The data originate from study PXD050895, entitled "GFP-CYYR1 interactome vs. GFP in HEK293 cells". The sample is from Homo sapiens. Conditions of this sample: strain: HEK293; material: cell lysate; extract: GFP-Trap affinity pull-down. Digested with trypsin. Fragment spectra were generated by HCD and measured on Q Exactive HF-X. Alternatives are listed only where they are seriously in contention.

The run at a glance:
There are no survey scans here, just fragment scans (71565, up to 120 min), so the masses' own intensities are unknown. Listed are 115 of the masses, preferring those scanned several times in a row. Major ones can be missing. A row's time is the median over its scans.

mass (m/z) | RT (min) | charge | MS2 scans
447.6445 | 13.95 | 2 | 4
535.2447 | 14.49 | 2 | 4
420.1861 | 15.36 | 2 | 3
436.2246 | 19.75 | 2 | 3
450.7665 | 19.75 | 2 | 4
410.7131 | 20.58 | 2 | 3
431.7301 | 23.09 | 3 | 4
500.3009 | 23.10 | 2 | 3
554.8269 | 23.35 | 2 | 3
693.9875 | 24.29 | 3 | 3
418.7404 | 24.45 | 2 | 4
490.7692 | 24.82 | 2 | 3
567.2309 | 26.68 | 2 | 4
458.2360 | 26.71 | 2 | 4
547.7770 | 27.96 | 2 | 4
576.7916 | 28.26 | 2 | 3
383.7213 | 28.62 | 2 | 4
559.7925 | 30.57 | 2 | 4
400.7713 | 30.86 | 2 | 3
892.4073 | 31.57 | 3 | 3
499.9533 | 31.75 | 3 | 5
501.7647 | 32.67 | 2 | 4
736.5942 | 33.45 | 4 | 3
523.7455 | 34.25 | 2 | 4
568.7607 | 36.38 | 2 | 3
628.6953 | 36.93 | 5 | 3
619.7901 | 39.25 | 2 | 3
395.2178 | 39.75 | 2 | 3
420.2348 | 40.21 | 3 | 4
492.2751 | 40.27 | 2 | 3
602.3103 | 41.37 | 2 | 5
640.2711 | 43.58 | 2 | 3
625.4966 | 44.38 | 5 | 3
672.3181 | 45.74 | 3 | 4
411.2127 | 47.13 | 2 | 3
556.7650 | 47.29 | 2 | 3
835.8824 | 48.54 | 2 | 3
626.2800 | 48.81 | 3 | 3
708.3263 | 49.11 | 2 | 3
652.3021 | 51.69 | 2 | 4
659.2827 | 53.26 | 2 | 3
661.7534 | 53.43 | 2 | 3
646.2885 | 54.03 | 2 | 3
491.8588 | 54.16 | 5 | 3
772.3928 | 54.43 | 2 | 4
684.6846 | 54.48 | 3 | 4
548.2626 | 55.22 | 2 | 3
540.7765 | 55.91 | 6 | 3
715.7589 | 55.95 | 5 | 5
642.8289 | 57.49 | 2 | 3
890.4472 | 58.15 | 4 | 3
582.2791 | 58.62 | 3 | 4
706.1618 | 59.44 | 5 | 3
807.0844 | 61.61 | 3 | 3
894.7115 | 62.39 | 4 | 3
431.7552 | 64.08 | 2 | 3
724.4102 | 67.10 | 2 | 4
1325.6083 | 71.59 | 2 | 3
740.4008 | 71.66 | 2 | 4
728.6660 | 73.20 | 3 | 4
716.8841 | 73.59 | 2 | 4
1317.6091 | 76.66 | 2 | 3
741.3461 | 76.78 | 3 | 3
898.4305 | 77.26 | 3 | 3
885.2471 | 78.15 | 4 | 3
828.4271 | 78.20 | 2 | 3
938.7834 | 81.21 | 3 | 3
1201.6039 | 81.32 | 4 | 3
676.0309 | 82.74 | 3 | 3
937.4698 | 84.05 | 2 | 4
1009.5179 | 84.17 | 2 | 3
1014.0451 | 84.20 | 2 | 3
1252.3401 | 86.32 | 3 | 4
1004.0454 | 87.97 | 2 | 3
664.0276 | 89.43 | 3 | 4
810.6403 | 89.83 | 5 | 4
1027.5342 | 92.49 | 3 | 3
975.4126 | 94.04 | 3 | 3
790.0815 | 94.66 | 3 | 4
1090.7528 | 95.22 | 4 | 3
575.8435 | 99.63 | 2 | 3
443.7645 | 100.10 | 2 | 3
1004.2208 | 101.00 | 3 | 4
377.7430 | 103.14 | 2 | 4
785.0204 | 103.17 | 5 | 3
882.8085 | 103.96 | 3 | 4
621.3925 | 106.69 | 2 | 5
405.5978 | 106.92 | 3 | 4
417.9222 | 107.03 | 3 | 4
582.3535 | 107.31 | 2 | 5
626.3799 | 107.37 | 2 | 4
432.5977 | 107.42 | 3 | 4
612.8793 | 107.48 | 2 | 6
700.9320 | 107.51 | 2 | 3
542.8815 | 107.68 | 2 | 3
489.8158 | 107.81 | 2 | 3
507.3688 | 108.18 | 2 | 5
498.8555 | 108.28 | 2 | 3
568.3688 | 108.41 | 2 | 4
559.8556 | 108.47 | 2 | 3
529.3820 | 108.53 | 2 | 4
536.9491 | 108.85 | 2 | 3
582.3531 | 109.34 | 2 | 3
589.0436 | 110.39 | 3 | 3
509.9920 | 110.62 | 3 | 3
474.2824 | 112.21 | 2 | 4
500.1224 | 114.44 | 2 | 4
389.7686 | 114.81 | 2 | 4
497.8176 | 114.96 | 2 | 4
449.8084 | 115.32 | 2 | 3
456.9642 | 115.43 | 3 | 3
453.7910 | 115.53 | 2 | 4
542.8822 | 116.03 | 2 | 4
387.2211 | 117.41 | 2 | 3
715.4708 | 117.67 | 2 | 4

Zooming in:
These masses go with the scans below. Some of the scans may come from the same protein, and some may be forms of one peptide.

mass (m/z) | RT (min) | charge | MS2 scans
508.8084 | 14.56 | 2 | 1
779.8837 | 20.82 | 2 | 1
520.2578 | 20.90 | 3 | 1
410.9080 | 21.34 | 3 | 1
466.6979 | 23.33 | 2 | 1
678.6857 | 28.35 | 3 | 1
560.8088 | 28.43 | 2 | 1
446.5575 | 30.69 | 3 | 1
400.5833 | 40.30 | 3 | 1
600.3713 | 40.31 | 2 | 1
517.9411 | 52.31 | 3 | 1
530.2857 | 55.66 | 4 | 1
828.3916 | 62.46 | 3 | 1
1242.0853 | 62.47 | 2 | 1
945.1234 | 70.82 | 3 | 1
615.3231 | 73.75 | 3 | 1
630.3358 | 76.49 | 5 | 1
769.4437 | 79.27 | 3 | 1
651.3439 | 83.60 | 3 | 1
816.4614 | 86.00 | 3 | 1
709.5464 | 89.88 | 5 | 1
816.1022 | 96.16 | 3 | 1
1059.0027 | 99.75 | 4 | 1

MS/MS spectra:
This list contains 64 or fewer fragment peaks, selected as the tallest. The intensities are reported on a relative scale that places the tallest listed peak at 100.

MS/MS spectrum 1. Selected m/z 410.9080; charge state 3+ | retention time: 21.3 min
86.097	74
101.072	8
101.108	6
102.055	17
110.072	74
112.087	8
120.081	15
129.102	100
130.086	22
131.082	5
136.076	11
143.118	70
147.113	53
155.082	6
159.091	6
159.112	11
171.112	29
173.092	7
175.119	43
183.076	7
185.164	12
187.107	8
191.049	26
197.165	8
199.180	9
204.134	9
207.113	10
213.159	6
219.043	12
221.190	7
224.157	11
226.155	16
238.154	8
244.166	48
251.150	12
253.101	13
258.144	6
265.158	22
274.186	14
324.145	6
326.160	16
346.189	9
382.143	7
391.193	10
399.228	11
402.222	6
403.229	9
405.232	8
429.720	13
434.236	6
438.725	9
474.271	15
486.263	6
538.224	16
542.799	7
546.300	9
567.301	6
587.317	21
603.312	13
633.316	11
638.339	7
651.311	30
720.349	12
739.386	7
Best hit: KILHTAWHPK, probability 99%
Protein: Serine/threonine-protein phosphatase 2A 55 kDa regulatory subunit B alpha isoform (PPP2R2A, P63151)
Annotation:
86.097: immonium L/I
101.108: a_1
110.072: immonium H
129.102: y_1-H2O
130.086: y_1-NH3
147.113: y_1
159.091: immonium W
226.155: y_2-H2O
238.154: b_4-NH3++
244.166: y_2
405.232: precursor-NH3+++
429.720: y_7-H2O++
438.725: y_7++
486.263: y_8-H2O++
542.799: b_9++
567.301: y_4
638.339: y_5
739.386: y_6

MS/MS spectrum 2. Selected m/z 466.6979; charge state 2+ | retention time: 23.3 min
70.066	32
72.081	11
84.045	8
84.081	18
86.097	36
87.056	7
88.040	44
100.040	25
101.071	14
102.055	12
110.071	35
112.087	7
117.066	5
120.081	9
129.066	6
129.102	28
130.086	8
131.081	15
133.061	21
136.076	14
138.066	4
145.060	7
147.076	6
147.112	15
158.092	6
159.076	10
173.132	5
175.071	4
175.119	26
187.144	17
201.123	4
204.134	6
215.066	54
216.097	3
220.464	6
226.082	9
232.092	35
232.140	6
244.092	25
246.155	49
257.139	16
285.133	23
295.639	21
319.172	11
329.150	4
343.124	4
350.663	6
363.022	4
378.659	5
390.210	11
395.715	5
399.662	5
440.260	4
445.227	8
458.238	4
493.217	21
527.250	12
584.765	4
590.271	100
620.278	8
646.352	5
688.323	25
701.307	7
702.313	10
Best hit: (ac)-GDQPCASGR, probability 99%
Protein: Negative regulator of P-body association (NBDY, A0A0U1RRE5)
Annotation:
70.066: immonium P
84.045: immonium Q-NH3
88.040: immonium D
100.040: b_1
101.071: immonium Q
112.087: immonium R-NH3
158.092: y_1-NH3
175.119: y_1
215.066: b_2
216.097: ASG internal
232.140: y_2
295.639: y_6++
319.172: y_3
343.124: b_3
350.663: y_7-H2O++
390.210: y_4
493.217: y_5
590.271: y_6
701.307: y_7-NH3

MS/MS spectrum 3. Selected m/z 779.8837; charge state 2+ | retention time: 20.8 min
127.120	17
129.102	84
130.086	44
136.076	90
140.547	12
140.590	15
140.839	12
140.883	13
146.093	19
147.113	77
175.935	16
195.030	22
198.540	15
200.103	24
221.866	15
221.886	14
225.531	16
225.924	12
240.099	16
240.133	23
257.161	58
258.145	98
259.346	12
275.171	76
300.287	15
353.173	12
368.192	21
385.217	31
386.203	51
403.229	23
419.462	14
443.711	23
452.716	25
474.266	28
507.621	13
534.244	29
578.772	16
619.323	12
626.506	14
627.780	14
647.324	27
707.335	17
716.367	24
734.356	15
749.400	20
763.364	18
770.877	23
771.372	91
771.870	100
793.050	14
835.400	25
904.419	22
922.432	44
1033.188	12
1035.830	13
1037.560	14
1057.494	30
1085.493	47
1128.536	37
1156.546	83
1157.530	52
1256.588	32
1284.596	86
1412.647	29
Best hit: RAAGQYSTSYAQQK, probability 99%
Protein: Isoform 2 of Dynamin-like GTPase OPA1, mitochondrial (OPA1, O60313-2) (or a close relative)
Annotation:
129.102: y_1-H2O
130.086: y_1-NH3
136.076: immonium Y
147.113: y_1
200.103: AQ internal
257.161: y_2-H2O
258.145: y_2-NH3
275.171: y_2
385.217: y_3-H2O
386.203: y_3-NH3
403.229: y_3
452.716: b_9-H2O++
474.266: y_4
534.244: b_10-H2O++
578.772: b_11++
647.324: b_6
707.335: y_6-NH3
734.356: b_7
770.877: precursor-H2O++
771.372: precursor-NH3++
771.870: precursor-NH3++ isotope
835.400: b_8
904.419: b_9-H2O
922.432: b_9
1057.494: y_9-H2O
1085.493: b_10
1128.536: a_11
1156.546: b_11
1284.596: b_12
1412.647: b_13

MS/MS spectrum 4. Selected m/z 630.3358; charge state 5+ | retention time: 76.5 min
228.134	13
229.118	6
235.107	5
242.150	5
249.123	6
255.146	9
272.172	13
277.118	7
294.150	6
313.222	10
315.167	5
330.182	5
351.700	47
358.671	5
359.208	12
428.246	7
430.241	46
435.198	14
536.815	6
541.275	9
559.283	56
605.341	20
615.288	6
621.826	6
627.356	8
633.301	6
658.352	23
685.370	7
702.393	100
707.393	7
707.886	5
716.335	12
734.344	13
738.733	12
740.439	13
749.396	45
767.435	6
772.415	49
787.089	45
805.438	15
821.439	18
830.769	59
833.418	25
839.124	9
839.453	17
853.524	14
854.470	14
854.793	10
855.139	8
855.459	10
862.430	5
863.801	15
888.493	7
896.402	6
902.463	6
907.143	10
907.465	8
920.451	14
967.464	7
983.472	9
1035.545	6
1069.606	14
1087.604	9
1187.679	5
Best hit: YRDPTTVTTLRVPVFRPMDLMVEASPR, probability 99%
Protein: Serine/threonine-protein phosphatase 2A 55 kDa regulatory subunit B alpha isoform (PPP2R2A, P63151)
Annotation:
229.118: DL internal
255.146: y_2-NH3
272.172: y_2
358.671: b_6-H2O++
359.208: y_3
430.241: y_4
435.198: b_3
541.275: y_5-H2O
559.283: y_5
615.288: b_5-H2O
633.301: b_5
658.352: y_6
702.393: b_12++
716.335: b_6-H2O
734.344: b_6
738.733: y_19+++
749.396: b_19+++
772.415: y_20+++
787.089: b_20+++
805.438: y_21+++
830.769: b_21+++
833.418: b_7
839.124: y_22+++
839.453: y_22+++ isotope
863.801: b_22+++
902.463: y_8

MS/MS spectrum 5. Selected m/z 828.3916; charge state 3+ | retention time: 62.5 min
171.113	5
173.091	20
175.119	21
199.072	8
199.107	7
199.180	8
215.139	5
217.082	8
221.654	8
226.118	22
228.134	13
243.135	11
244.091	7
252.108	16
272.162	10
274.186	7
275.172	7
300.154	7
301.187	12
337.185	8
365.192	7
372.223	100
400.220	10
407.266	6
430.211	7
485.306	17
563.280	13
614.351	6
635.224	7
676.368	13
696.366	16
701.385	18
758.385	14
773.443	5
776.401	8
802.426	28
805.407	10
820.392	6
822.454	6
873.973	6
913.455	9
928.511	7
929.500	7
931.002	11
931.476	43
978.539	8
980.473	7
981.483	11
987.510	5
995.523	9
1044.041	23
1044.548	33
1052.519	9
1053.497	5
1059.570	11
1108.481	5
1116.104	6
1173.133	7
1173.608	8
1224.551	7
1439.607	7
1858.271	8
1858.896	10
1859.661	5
Best hit: TAVQYIESSDSEEIETSELPQK, probability 99%
Protein: Helicase-like transcription factor (HLTF, Q14527)
Annotation:
171.113: AV internal
173.091: b_2
199.072: ES-H2O internal
215.139: IE-CO internal
217.082: ES internal
226.118: PQ internal
228.134: VQ internal
243.135: IE internal
272.162: b_3
275.172: y_2
372.223: y_3
400.220: b_4
485.306: y_4
563.280: b_5
614.351: y_5
676.368: b_6
701.385: y_6
802.426: y_7
805.407: b_7
913.455: y_8-H2O
931.476: y_8
1044.548: y_9
1173.608: y_10
1439.607: b_13

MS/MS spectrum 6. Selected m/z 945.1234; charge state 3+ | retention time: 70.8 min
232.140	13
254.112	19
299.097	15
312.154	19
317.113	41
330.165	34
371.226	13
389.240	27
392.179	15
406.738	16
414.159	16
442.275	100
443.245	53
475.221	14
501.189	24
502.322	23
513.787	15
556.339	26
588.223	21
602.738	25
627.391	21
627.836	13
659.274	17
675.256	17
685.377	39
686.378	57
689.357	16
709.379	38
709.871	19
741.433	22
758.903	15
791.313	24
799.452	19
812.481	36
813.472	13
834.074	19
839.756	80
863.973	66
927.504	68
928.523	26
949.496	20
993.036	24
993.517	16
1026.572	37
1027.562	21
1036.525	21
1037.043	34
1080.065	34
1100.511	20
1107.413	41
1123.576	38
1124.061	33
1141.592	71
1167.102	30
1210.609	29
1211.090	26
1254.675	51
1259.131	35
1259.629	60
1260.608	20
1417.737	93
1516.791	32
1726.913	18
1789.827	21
Best hit: GSGDPSSSSSSGNPLVYLDVDANGKPLGR, probability 99%
Protein: Peptidyl-prolyl cis-trans isomerase F, mitochondrial (PPIF, P30405)
Annotation:
232.140: y_2
299.097: b_4-H2O
317.113: b_4
371.226: y_7++
392.179: YLD internal
406.738: y_8++
414.159: b_5
442.275: y_4
501.189: b_6
513.787: y_10++
588.223: b_7
627.391: y_6
627.836: y_12++
675.256: b_8
709.379: y_13++
741.433: y_7
758.903: y_14++
812.481: y_8
863.973: y_16++
927.504: y_9
949.496: y_18++
993.036: y_19++
1026.572: y_10
1036.525: y_20++
1080.065: y_21++
1107.413: b_13
1123.576: y_22++
1141.592: y_11
1167.102: y_23++
1210.609: y_24++
1254.675: y_12
1259.131: y_25++
1259.629: y_25++ isotope
1417.737: y_13
1516.791: y_14

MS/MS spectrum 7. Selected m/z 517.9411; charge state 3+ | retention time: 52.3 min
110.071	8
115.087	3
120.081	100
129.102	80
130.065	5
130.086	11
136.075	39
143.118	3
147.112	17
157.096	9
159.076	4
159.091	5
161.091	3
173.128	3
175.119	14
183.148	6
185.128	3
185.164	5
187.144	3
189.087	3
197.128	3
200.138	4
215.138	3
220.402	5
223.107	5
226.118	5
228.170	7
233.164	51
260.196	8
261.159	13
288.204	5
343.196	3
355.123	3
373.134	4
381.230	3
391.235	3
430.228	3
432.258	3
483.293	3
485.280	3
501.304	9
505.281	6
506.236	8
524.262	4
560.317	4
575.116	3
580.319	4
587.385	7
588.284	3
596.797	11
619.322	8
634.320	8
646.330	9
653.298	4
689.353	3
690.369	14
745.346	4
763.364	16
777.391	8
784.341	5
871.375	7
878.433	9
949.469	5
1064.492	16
Best hit: FIVKDSVEENMLK, probability 99%
Protein: Helicase-like transcription factor (HLTF, Q14527)
Annotation:
120.081: immonium F
129.102: y_1-H2O
130.086: y_1-NH3
147.112: y_1
228.170: VK internal
233.164: a_2
260.196: y_2
261.159: b_2
343.196: VKD internal
355.123: EEN-H2O internal
373.134: EEN internal
391.235: y_3
430.228: VKDS internal
505.281: y_4
588.284: y_10-NH3++
596.797: y_10++
634.320: y_5
646.330: y_11++
745.346: y_6-H2O
763.364: y_6
949.469: y_8
1064.492: y_9

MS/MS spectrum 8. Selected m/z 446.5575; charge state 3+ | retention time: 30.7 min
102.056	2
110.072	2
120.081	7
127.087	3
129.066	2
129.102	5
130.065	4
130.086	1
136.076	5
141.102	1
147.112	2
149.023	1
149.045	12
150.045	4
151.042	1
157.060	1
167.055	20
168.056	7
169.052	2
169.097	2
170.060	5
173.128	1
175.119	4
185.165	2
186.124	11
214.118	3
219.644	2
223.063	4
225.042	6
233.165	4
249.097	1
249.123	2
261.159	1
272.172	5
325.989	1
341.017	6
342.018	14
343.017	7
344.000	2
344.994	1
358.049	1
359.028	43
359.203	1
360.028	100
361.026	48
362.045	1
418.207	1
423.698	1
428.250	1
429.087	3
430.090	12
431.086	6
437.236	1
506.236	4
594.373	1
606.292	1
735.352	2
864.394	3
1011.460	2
Best hit: NVIFEDEEKSK, probability 90%
Protein: ADP-ribosylation factor-binding protein GGA1 (GGA1, Q9UJY5)
Annotation:
102.056: immonium E
120.081: immonium F
129.102: y_1-H2O
130.086: y_1-NH3
147.112: y_1
186.124: a_2
214.118: b_2
423.698: y_7-H2O++
506.236: y_8++
735.352: y_6
864.394: y_7
1011.460: y_8

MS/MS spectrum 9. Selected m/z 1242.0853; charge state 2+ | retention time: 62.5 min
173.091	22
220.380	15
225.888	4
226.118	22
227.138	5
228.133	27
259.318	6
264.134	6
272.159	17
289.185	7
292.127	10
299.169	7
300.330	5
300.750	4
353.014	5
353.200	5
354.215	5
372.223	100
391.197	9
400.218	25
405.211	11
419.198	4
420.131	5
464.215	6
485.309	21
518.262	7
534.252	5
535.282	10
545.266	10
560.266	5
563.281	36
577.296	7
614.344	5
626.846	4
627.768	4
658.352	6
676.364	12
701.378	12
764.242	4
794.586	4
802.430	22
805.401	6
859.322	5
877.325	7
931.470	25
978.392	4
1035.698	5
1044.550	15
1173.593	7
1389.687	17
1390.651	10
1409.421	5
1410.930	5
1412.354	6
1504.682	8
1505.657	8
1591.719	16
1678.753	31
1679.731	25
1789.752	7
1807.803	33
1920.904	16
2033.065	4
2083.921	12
Same neutral mass as scan 5, in a different charge state and at about the same time. Shared peaks include that scan's y_3, y_4, y_5, y_6, y_7, y_8, y_9 and y_10.
Best hit: TAVQYIESSDSEEIETSELPQK, probability 99%
Protein: Helicase-like transcription factor (HLTF, Q14527)
Annotation:
173.091: b_2
226.118: PQ internal
228.133: VQ internal
264.134: QY-CO internal
272.159: b_3
292.127: QY internal
299.169: AVQ internal
354.215: y_3-H2O
372.223: y_3
391.197: VQY internal
400.218: b_4
405.211: QYI internal
485.309: y_4
534.252: QYIE internal
535.282: a_5
545.266: b_5-H2O
563.281: b_5
614.344: y_5
658.352: b_6-H2O
676.364: b_6
701.378: y_6
802.430: y_7
805.401: b_7
931.470: y_8
1044.550: y_9
1173.593: y_10
1389.687: y_12
1504.682: y_13
1591.719: y_14
1678.753: y_15
1807.803: y_16
1920.904: y_17
2083.921: y_18

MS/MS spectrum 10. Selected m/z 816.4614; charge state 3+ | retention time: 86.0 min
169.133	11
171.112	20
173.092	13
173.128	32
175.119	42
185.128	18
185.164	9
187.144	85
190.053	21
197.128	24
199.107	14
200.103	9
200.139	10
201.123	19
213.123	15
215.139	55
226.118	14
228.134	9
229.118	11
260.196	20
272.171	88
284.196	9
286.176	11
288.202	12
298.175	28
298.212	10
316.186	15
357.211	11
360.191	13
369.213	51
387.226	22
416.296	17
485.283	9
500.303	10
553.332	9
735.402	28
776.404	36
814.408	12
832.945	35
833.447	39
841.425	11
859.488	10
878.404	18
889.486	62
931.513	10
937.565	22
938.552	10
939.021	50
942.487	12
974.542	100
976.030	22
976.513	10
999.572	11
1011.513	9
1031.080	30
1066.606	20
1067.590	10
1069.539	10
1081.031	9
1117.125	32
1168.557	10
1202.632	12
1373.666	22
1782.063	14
Best hit: TLTAIAVILTNFHDGRPLPIER, probability 90%
Protein: Helicase-like transcription factor (HLTF, Q14527)
Annotation:
171.112: AV internal
173.092: TA internal
175.119: y_1
185.128: AI internal
187.144: a_2
197.128: b_2-H2O
215.139: b_2
284.196: IAV internal
286.176: LTA internal
298.175: b_3-H2O
316.186: b_3
357.211: TAIA internal
369.213: b_4-H2O
387.226: b_4
500.303: b_5
553.332: b_6-H2O
776.404: y_13++
832.945: y_14++
833.447: y_14++ isotope
889.486: y_15++
939.021: y_16++
974.542: y_17++
1031.080: y_18++
1066.606: y_19++
1117.125: y_20++

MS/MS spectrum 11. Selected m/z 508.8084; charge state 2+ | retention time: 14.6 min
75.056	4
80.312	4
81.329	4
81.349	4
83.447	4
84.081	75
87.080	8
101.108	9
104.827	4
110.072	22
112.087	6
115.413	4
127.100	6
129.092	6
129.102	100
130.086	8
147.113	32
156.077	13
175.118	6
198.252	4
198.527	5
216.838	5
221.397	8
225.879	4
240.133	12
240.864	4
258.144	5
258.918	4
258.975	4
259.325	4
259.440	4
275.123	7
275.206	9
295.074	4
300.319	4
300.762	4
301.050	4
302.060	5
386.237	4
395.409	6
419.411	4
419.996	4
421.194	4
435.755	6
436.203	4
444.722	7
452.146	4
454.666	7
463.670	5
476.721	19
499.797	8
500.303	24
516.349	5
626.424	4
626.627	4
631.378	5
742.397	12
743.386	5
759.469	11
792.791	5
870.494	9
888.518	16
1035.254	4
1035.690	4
Best hit: KAVSDQLKK, probability 95%
Protein: Helicase-like transcription factor (HLTF, Q14527)
Annotation:
84.081: immonium K-NH3
101.108: a_1
129.102: y_1-H2O
130.086: y_1-NH3
147.113: y_1
240.133: AVS-H2O internal
258.144: AVS internal
275.206: y_2
386.237: b_4
435.755: b_8++
499.797: precursor-H2O++
500.303: precursor-NH3++
516.349: y_4
631.378: y_5
742.397: b_7
870.494: b_8
888.518: y_8

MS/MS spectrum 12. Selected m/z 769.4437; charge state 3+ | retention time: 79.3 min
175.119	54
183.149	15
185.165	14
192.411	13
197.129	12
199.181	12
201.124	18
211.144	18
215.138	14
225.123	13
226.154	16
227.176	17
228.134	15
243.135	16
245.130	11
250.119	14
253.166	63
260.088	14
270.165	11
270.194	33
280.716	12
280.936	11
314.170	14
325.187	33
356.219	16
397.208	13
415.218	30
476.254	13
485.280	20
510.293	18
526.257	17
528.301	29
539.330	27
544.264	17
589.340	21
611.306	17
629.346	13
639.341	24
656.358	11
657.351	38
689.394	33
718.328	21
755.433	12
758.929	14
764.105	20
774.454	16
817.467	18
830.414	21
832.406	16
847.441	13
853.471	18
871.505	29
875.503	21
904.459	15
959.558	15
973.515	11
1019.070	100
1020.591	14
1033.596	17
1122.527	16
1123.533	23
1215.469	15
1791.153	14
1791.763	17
Best hit: LRPSPERDALIQLSEIVLTR, probability 90%
Protein: All trans-polyprenyl-diphosphate synthase PDSS1 (PDSS1, Q5T2R2)
Annotation:
175.119: y_1
253.166: b_2-NH3
270.194: b_2
476.254: b_8++
817.467: y_7
853.471: b_15++
959.558: b_17++
1019.070: y_18++

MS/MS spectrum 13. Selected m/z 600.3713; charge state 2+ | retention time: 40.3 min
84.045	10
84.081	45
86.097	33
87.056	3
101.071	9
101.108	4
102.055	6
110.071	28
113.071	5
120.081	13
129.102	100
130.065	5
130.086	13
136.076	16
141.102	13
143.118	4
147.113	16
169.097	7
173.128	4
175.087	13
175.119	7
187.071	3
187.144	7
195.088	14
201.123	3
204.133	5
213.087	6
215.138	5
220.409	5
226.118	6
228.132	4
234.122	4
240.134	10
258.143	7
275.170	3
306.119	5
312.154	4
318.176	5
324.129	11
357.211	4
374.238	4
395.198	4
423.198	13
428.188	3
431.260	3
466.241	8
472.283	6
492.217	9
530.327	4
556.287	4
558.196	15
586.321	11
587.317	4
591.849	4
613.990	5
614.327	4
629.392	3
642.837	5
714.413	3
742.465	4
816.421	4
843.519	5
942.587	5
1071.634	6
Best hit: KEVTIVVLGNK, probability 99%
Protein: NF-kappa-B inhibitor-interacting Ras-like protein 2 (NKIRAS2, Q9NYR9)
Annotation:
84.045: immonium E-H2O
84.081: immonium K-NH3
86.097: immonium L/I
87.056: immonium N
101.108: a_1
102.055: immonium E
129.102: y_1-H2O
130.086: y_1-NH3
147.113: y_1
240.134: b_2-H2O
258.143: b_2
318.176: y_3
357.211: b_3
431.260: y_4
530.327: y_5
591.849: precursor-NH3++
629.392: y_6
742.465: y_7
843.519: y_8
942.587: y_9
1071.634: y_10

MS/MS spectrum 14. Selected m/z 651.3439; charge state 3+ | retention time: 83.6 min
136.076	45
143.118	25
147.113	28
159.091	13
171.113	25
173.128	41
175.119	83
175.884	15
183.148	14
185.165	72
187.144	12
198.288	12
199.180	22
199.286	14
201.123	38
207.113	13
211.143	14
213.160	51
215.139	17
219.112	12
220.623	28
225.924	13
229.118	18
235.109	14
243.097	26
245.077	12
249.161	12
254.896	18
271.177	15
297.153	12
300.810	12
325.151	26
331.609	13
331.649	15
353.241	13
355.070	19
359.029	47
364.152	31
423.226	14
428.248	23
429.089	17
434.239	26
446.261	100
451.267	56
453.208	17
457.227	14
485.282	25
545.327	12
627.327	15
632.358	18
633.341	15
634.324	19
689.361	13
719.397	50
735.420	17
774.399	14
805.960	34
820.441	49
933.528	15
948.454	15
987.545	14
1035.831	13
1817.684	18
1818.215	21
Best hit: VIEDVAFACALTSSVPTTK, probability 90%
Protein: Helicase-like transcription factor (HLTF, Q14527)
Annotation:
147.113: y_1
185.165: a_2
213.160: b_2
428.248: y_4-H2O
446.261: y_4
457.227: b_4
545.327: y_5
627.327: b_6
632.358: y_6
719.397: y_7
774.399: b_7
820.441: y_8
933.528: y_9
948.454: b_9
987.545: y_10-NH3

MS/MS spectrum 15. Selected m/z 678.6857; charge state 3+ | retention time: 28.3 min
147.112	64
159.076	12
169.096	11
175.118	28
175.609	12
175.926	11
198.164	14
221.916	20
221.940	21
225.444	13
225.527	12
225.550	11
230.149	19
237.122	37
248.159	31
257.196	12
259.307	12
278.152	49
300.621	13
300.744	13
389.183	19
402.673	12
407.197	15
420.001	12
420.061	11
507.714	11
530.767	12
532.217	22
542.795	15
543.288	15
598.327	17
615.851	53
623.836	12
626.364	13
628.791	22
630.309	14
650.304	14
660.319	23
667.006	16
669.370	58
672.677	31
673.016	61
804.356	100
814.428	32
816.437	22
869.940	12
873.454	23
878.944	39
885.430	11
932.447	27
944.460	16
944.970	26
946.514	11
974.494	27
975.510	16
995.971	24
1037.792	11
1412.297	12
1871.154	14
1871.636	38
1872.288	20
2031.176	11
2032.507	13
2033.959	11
Best hit: RELAAGAFGTKKPNADEMK, probability 99%
Protein: Helicase-like transcription factor (HLTF, Q14527)
Annotation:
147.112: y_1
159.076: GT internal
230.149: TK internal
257.196: KK internal
278.152: y_2
389.183: y_3-H2O
407.197: y_3
530.767: y_9++
542.795: b_11-H2O++
543.288: b_11-NH3++
598.327: b_6
615.851: b_12++
669.370: b_7
672.677: precursor-H2O+++
673.016: precursor-NH3+++
804.356: y_7
814.428: b_16++
816.437: b_8
869.940: b_17-H2O++
873.454: b_9
878.944: b_17++
932.447: y_8
944.460: b_18++
944.970: b_18++ isotope
974.494: b_10

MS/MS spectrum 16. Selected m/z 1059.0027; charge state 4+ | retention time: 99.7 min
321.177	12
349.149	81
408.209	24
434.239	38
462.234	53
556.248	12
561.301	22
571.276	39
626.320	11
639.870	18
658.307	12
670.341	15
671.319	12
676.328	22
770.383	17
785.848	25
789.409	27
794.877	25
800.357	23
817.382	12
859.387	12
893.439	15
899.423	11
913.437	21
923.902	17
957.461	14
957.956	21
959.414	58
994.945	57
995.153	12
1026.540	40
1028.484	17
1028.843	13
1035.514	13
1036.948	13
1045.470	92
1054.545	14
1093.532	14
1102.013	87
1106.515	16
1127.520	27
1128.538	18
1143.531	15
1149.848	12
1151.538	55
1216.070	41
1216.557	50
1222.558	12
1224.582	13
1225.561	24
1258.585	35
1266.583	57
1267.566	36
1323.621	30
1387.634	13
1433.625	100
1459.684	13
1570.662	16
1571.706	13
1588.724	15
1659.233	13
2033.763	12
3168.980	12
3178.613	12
Best hit: SFNIVDIKPANMEELTEVITAAEFHPNSCNTFVYSSSK, probability 90%
Protein: Serine/threonine-protein phosphatase 2A 55 kDa regulatory subunit B alpha isoform (PPP2R2A, P63151)
Annotation:
321.177: y_3
349.149: b_3
408.209: y_4
434.239: a_4
462.234: b_4
561.301: b_5
571.276: y_5
658.307: b_6-H2O
670.341: y_6
676.328: b_6
785.848: y_14++
789.409: b_7
794.877: b_14++
859.387: y_15++
893.439: b_16-NH3++
923.902: y_16++
957.461: b_17-H2O++
957.956: b_17-NH3++
959.414: y_17++
994.945: y_18++
1036.948: y_19-NH3++
1045.470: y_19++
1102.013: y_20++
1151.538: y_21++
1216.070: y_22++
1222.558: y_11
1266.583: y_23++
1387.634: y_25++
1433.625: y_13

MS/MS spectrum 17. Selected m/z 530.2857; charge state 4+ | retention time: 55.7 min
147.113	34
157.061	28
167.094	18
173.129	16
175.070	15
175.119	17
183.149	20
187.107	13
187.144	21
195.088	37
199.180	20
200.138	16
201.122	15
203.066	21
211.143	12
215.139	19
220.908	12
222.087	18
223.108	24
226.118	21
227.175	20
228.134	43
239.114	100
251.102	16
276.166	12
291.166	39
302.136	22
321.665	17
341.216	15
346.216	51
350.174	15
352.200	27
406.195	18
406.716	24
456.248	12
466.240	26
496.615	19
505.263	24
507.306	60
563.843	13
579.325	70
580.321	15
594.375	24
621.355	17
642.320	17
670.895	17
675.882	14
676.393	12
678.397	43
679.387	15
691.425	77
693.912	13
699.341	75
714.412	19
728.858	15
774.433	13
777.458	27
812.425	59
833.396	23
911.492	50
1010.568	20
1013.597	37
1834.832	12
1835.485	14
Best hit: SDPKLPDDTTFPLPPPRPK, probability 55%
Protein: ADP-ribosylation factor-binding protein GGA1 (GGA1, Q9UJY5), if the peptide is right
Annotation:
147.113: y_1
175.070: a_2
203.066: b_2
346.216: y_6++
594.375: y_5
691.425: y_6

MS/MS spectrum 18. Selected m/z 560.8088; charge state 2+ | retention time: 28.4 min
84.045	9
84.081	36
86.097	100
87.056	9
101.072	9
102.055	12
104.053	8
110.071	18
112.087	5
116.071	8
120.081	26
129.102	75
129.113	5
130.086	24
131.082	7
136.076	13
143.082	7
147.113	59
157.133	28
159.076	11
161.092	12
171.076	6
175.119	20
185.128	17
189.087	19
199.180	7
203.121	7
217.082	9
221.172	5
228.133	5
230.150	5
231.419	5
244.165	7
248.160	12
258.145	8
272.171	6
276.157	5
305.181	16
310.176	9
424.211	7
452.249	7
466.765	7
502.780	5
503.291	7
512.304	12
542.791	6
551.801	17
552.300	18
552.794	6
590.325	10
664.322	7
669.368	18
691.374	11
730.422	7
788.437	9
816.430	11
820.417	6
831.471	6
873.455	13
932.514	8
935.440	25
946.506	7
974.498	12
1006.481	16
Compared with scan 15, the neutral mass is about 913.43 Da lighter. Recurring here: scan 15's b_7, b_8, b_9, b_10 and y_1.
Best hit: RELAAGAFGTK, probability 90%
Protein: Helicase-like transcription factor (HLTF, Q14527)
Annotation:
84.045: immonium E-H2O
84.081: immonium K-NH3
86.097: immonium L/I
102.055: immonium E
112.087: immonium R-NH3
120.081: immonium F
129.102: y_1-H2O
129.113: a_1
130.086: y_1-NH3
147.113: y_1
230.150: y_2-H2O
248.160: y_2
305.181: y_3
452.249: y_4
551.801: precursor-H2O++
552.300: precursor-NH3++
669.368: b_7
788.437: a_8
816.430: b_8
873.455: b_9
946.506: y_10-H2O
974.498: b_10

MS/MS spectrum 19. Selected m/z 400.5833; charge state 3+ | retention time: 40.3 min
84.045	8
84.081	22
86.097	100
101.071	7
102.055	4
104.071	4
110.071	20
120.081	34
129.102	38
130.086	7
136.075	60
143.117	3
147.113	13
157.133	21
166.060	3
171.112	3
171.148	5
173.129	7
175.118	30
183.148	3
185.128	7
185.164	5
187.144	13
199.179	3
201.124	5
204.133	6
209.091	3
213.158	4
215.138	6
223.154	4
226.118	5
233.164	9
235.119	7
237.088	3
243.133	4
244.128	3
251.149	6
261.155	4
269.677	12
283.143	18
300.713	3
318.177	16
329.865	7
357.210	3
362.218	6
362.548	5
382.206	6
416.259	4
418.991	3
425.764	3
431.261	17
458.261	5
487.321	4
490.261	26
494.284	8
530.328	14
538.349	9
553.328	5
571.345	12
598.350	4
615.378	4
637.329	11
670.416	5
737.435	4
Same neutral mass as scan 13, in a different charge state and at about the same time. Recurring here: scan 13's b_3, y_1, y_3, y_4 and y_5.
Best hit: KEVTIVVLGNK, probability 99%
Protein: NF-kappa-B inhibitor-interacting Ras-like protein 2 (NKIRAS2, Q9NYR9)
Annotation:
84.045: immonium E-H2O
84.081: immonium K-NH3
86.097: immonium L/I
102.055: immonium E
129.102: y_1-H2O
130.086: y_1-NH3
147.113: y_1
244.128: y_2-NH3
261.155: y_2
318.177: y_3
357.210: b_3
431.261: y_4
458.261: b_4
530.328: y_5
553.328: b_5-H2O
571.345: b_5
670.416: b_6

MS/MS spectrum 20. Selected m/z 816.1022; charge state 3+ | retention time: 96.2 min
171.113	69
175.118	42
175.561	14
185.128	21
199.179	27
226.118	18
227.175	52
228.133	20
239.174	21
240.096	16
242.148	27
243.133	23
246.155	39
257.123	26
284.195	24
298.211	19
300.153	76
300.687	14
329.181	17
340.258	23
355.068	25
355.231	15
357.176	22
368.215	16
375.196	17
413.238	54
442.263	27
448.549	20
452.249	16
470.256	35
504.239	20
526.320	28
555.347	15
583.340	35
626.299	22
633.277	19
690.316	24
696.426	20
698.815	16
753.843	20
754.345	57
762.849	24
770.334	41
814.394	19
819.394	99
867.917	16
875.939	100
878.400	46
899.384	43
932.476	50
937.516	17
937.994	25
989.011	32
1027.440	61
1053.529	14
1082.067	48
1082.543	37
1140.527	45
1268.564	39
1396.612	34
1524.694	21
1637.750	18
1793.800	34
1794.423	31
Best hit: GLLGELILLQQQIQEHEEEAR, probability 99%
Protein: Isoform 2 of Dynamin-like GTPase OPA1, mitochondrial (OPA1, O60313-2) (or a close relative)
Annotation:
171.113: b_2
175.118: y_1
199.179: LL-CO internal
227.175: LL internal
242.148: LQ internal
243.133: EL internal
246.155: y_2
257.123: QQ internal
284.195: b_3
300.153: LGE internal
340.258: LIL internal
355.231: LLQ internal
375.196: y_3
413.238: LLGE internal
442.263: a_5
452.249: b_5-H2O
470.256: b_5
504.239: y_4
555.347: a_6
583.340: b_6
633.277: y_5
690.316: y_11-NH3++
696.426: b_7
698.815: y_11++
753.843: y_12-H2O++
754.345: y_12-NH3++
762.849: y_12++
770.334: y_6
819.394: y_13++
875.939: y_14++
899.384: y_7
932.476: y_15++
989.011: y_16++
1027.440: y_8
1053.529: y_17++
1082.067: y_18++
1140.527: y_9
1268.564: y_10
1396.612: y_11
1524.694: y_12
1637.750: y_13

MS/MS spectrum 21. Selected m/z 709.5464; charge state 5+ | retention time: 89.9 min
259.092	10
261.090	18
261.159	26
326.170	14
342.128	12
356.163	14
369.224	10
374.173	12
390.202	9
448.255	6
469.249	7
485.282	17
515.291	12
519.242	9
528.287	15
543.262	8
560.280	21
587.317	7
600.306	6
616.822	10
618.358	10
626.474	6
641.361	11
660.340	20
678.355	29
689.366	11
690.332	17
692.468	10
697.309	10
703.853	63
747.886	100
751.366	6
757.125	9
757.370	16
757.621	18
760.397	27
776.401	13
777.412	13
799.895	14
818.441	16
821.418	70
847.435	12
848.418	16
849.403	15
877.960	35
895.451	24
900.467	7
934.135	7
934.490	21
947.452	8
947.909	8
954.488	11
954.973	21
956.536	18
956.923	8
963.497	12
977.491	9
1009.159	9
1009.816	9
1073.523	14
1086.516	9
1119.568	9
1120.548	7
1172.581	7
Best hit: LFEEPEDPSNRSFFSEIISSISDVKFSHSGR, probability 90%
Protein: Serine/threonine-protein phosphatase 2A 55 kDa regulatory subunit B alpha isoform (PPP2R2A, P63151)
Annotation:
261.159: b_2
342.128: PED internal
390.202: b_3
519.242: b_4
543.262: y_5
560.280: y_10++
616.822: y_11++
660.340: y_12++
690.332: y_6
703.853: y_13++
760.397: y_14++
895.451: y_24+++
900.467: y_8-NH3
947.909: b_16-NH3++
1009.159: y_27+++

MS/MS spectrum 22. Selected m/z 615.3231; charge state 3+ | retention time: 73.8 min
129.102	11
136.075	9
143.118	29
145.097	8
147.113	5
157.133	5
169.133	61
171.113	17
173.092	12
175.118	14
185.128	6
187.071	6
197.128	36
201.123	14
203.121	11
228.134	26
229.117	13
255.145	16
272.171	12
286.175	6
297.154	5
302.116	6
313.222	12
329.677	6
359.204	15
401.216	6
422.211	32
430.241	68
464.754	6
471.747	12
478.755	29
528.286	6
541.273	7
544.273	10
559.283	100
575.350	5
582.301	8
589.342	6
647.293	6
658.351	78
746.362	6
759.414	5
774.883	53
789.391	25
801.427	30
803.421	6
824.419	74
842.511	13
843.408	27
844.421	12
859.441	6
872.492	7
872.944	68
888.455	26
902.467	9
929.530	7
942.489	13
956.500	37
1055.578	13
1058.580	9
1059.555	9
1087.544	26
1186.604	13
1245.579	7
Compared with scan 4, this peptide measures about 1303.70 Da lighter. The peaks in common include scan 4's y_2, y_3, y_4, y_5, y_6 and y_8.
Best hit: VPVFRPMDLMVEASPR, probability 99%
Protein: Serine/threonine-protein phosphatase 2A 55 kDa regulatory subunit B alpha isoform (PPP2R2A, P63151)
Annotation:
169.133: a_2
175.118: y_1
197.128: b_2
201.123: DL-CO internal
229.117: DL internal
255.145: y_2-NH3
272.171: y_2
329.677: y_6++
359.204: y_3
430.241: y_4
471.747: b_8++
528.286: b_9++
541.273: y_5-H2O
559.283: y_5
582.301: y_15+++
658.351: y_6
774.883: y_13++
789.391: y_7
824.419: y_14++
872.944: y_15++
902.467: y_8
942.489: b_8
1055.578: b_9
1186.604: b_10
1245.579: y_11

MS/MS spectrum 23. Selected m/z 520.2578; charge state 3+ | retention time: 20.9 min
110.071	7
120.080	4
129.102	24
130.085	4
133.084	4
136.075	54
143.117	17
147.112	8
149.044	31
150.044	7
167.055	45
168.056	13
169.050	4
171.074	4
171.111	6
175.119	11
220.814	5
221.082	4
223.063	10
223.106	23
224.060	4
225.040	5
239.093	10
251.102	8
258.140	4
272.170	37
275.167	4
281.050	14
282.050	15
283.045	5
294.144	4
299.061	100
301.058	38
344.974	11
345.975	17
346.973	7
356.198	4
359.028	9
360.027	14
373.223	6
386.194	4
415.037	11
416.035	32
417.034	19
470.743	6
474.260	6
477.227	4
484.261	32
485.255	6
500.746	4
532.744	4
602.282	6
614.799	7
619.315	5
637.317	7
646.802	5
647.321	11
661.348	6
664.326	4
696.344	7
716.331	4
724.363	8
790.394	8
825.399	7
The same neutral mass as scan 3, in a different charge state and at about the same time. The peaks in common include that scan's b_6, y_1, y_2 and y_4.
Best hit: RAAGQYSTSYAQQK, probability 99%
Protein: Isoform 2 of Dynamin-like GTPase OPA1, mitochondrial (OPA1, O60313-2) (or a close relative)
Annotation:
129.102: y_1-H2O
130.085: y_1-NH3
136.075: immonium Y
147.112: y_1
258.140: y_2-NH3
275.167: y_2
356.198: b_4
386.194: y_3-NH3
474.260: y_4
484.261: b_5
602.282: y_10++
637.317: y_5
647.321: b_6
716.331: b_7-H2O
724.363: y_6
825.399: y_7

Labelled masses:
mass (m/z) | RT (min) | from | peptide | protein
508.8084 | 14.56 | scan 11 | KAVSDQLKK | HLTF
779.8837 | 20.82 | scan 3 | RAAGQYSTSYAQQK | OPA1 (or a close relative)
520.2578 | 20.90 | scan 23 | RAAGQYSTSYAQQK | OPA1 (or a close relative)
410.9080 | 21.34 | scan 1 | KILHTAWHPK | PPP2R2A
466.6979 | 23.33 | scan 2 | (ac)-GDQPCASGR | NBDY
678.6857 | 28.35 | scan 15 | RELAAGAFGTKKPNADEMK | HLTF
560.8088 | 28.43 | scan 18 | RELAAGAFGTK | HLTF
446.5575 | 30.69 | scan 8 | NVIFEDEEKSK | GGA1
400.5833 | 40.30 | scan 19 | KEVTIVVLGNK | NKIRAS2
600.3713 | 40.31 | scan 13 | KEVTIVVLGNK | NKIRAS2
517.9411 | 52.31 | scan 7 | FIVKDSVEENMLK | HLTF
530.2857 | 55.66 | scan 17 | SDPKLPDDTTFPLPPPRPK (uncertain) | GGA1, if the peptide is right
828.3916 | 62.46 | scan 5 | TAVQYIESSDSEEIETSELPQK | HLTF
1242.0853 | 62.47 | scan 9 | TAVQYIESSDSEEIETSELPQK | HLTF
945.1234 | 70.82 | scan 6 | GSGDPSSSSSSGNPLVYLDVDANGKPLGR | PPIF
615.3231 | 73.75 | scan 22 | VPVFRPMDLMVEASPR | PPP2R2A
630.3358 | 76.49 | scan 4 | YRDPTTVTTLRVPVFRPMDLMVEASPR | PPP2R2A
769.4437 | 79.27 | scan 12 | LRPSPERDALIQLSEIVLTR | PDSS1
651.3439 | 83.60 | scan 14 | VIEDVAFACALTSSVPTTK | HLTF
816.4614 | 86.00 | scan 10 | TLTAIAVILTNFHDGRPLPIER | HLTF
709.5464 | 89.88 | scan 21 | LFEEPEDPSNRSFFSEIISSISDVKFSHSGR | PPP2R2A
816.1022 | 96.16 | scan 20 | GLLGELILLQQQIQEHEEEAR | OPA1 (or a close relative)
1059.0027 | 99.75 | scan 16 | SFNIVDIKPANMEELTEVITAAEFHPNSCNTFVYSSSK | PPP2R2A

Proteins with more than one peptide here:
- Scans 1, 4, 16, 21 and 22: 5 peptides of Serine/threonine-protein phosphatase 2A 55 kDa regulatory subunit B alpha isoform (PPP2R2A, P63151). These scans cover residues 143-169, 211-248, 268-298 and 418-427 of its 447 residues.
- Scans 3, 20 and 23: 2 peptides of Isoform 2 of Dynamin-like GTPase OPA1, mitochondrial (OPA1, O60313-2). These scans cover residues 209-243 of its 997 residues. Each could also come from a close relative.
- Scans 5, 7, 9, 10, 11, 14, 15 and 18: 7 peptides of Helicase-like transcription factor (HLTF, Q14527). These scans cover residues 158-166, 301-322, 390-411, 434-452, 960-972 and 978-996 of its 1009 residues.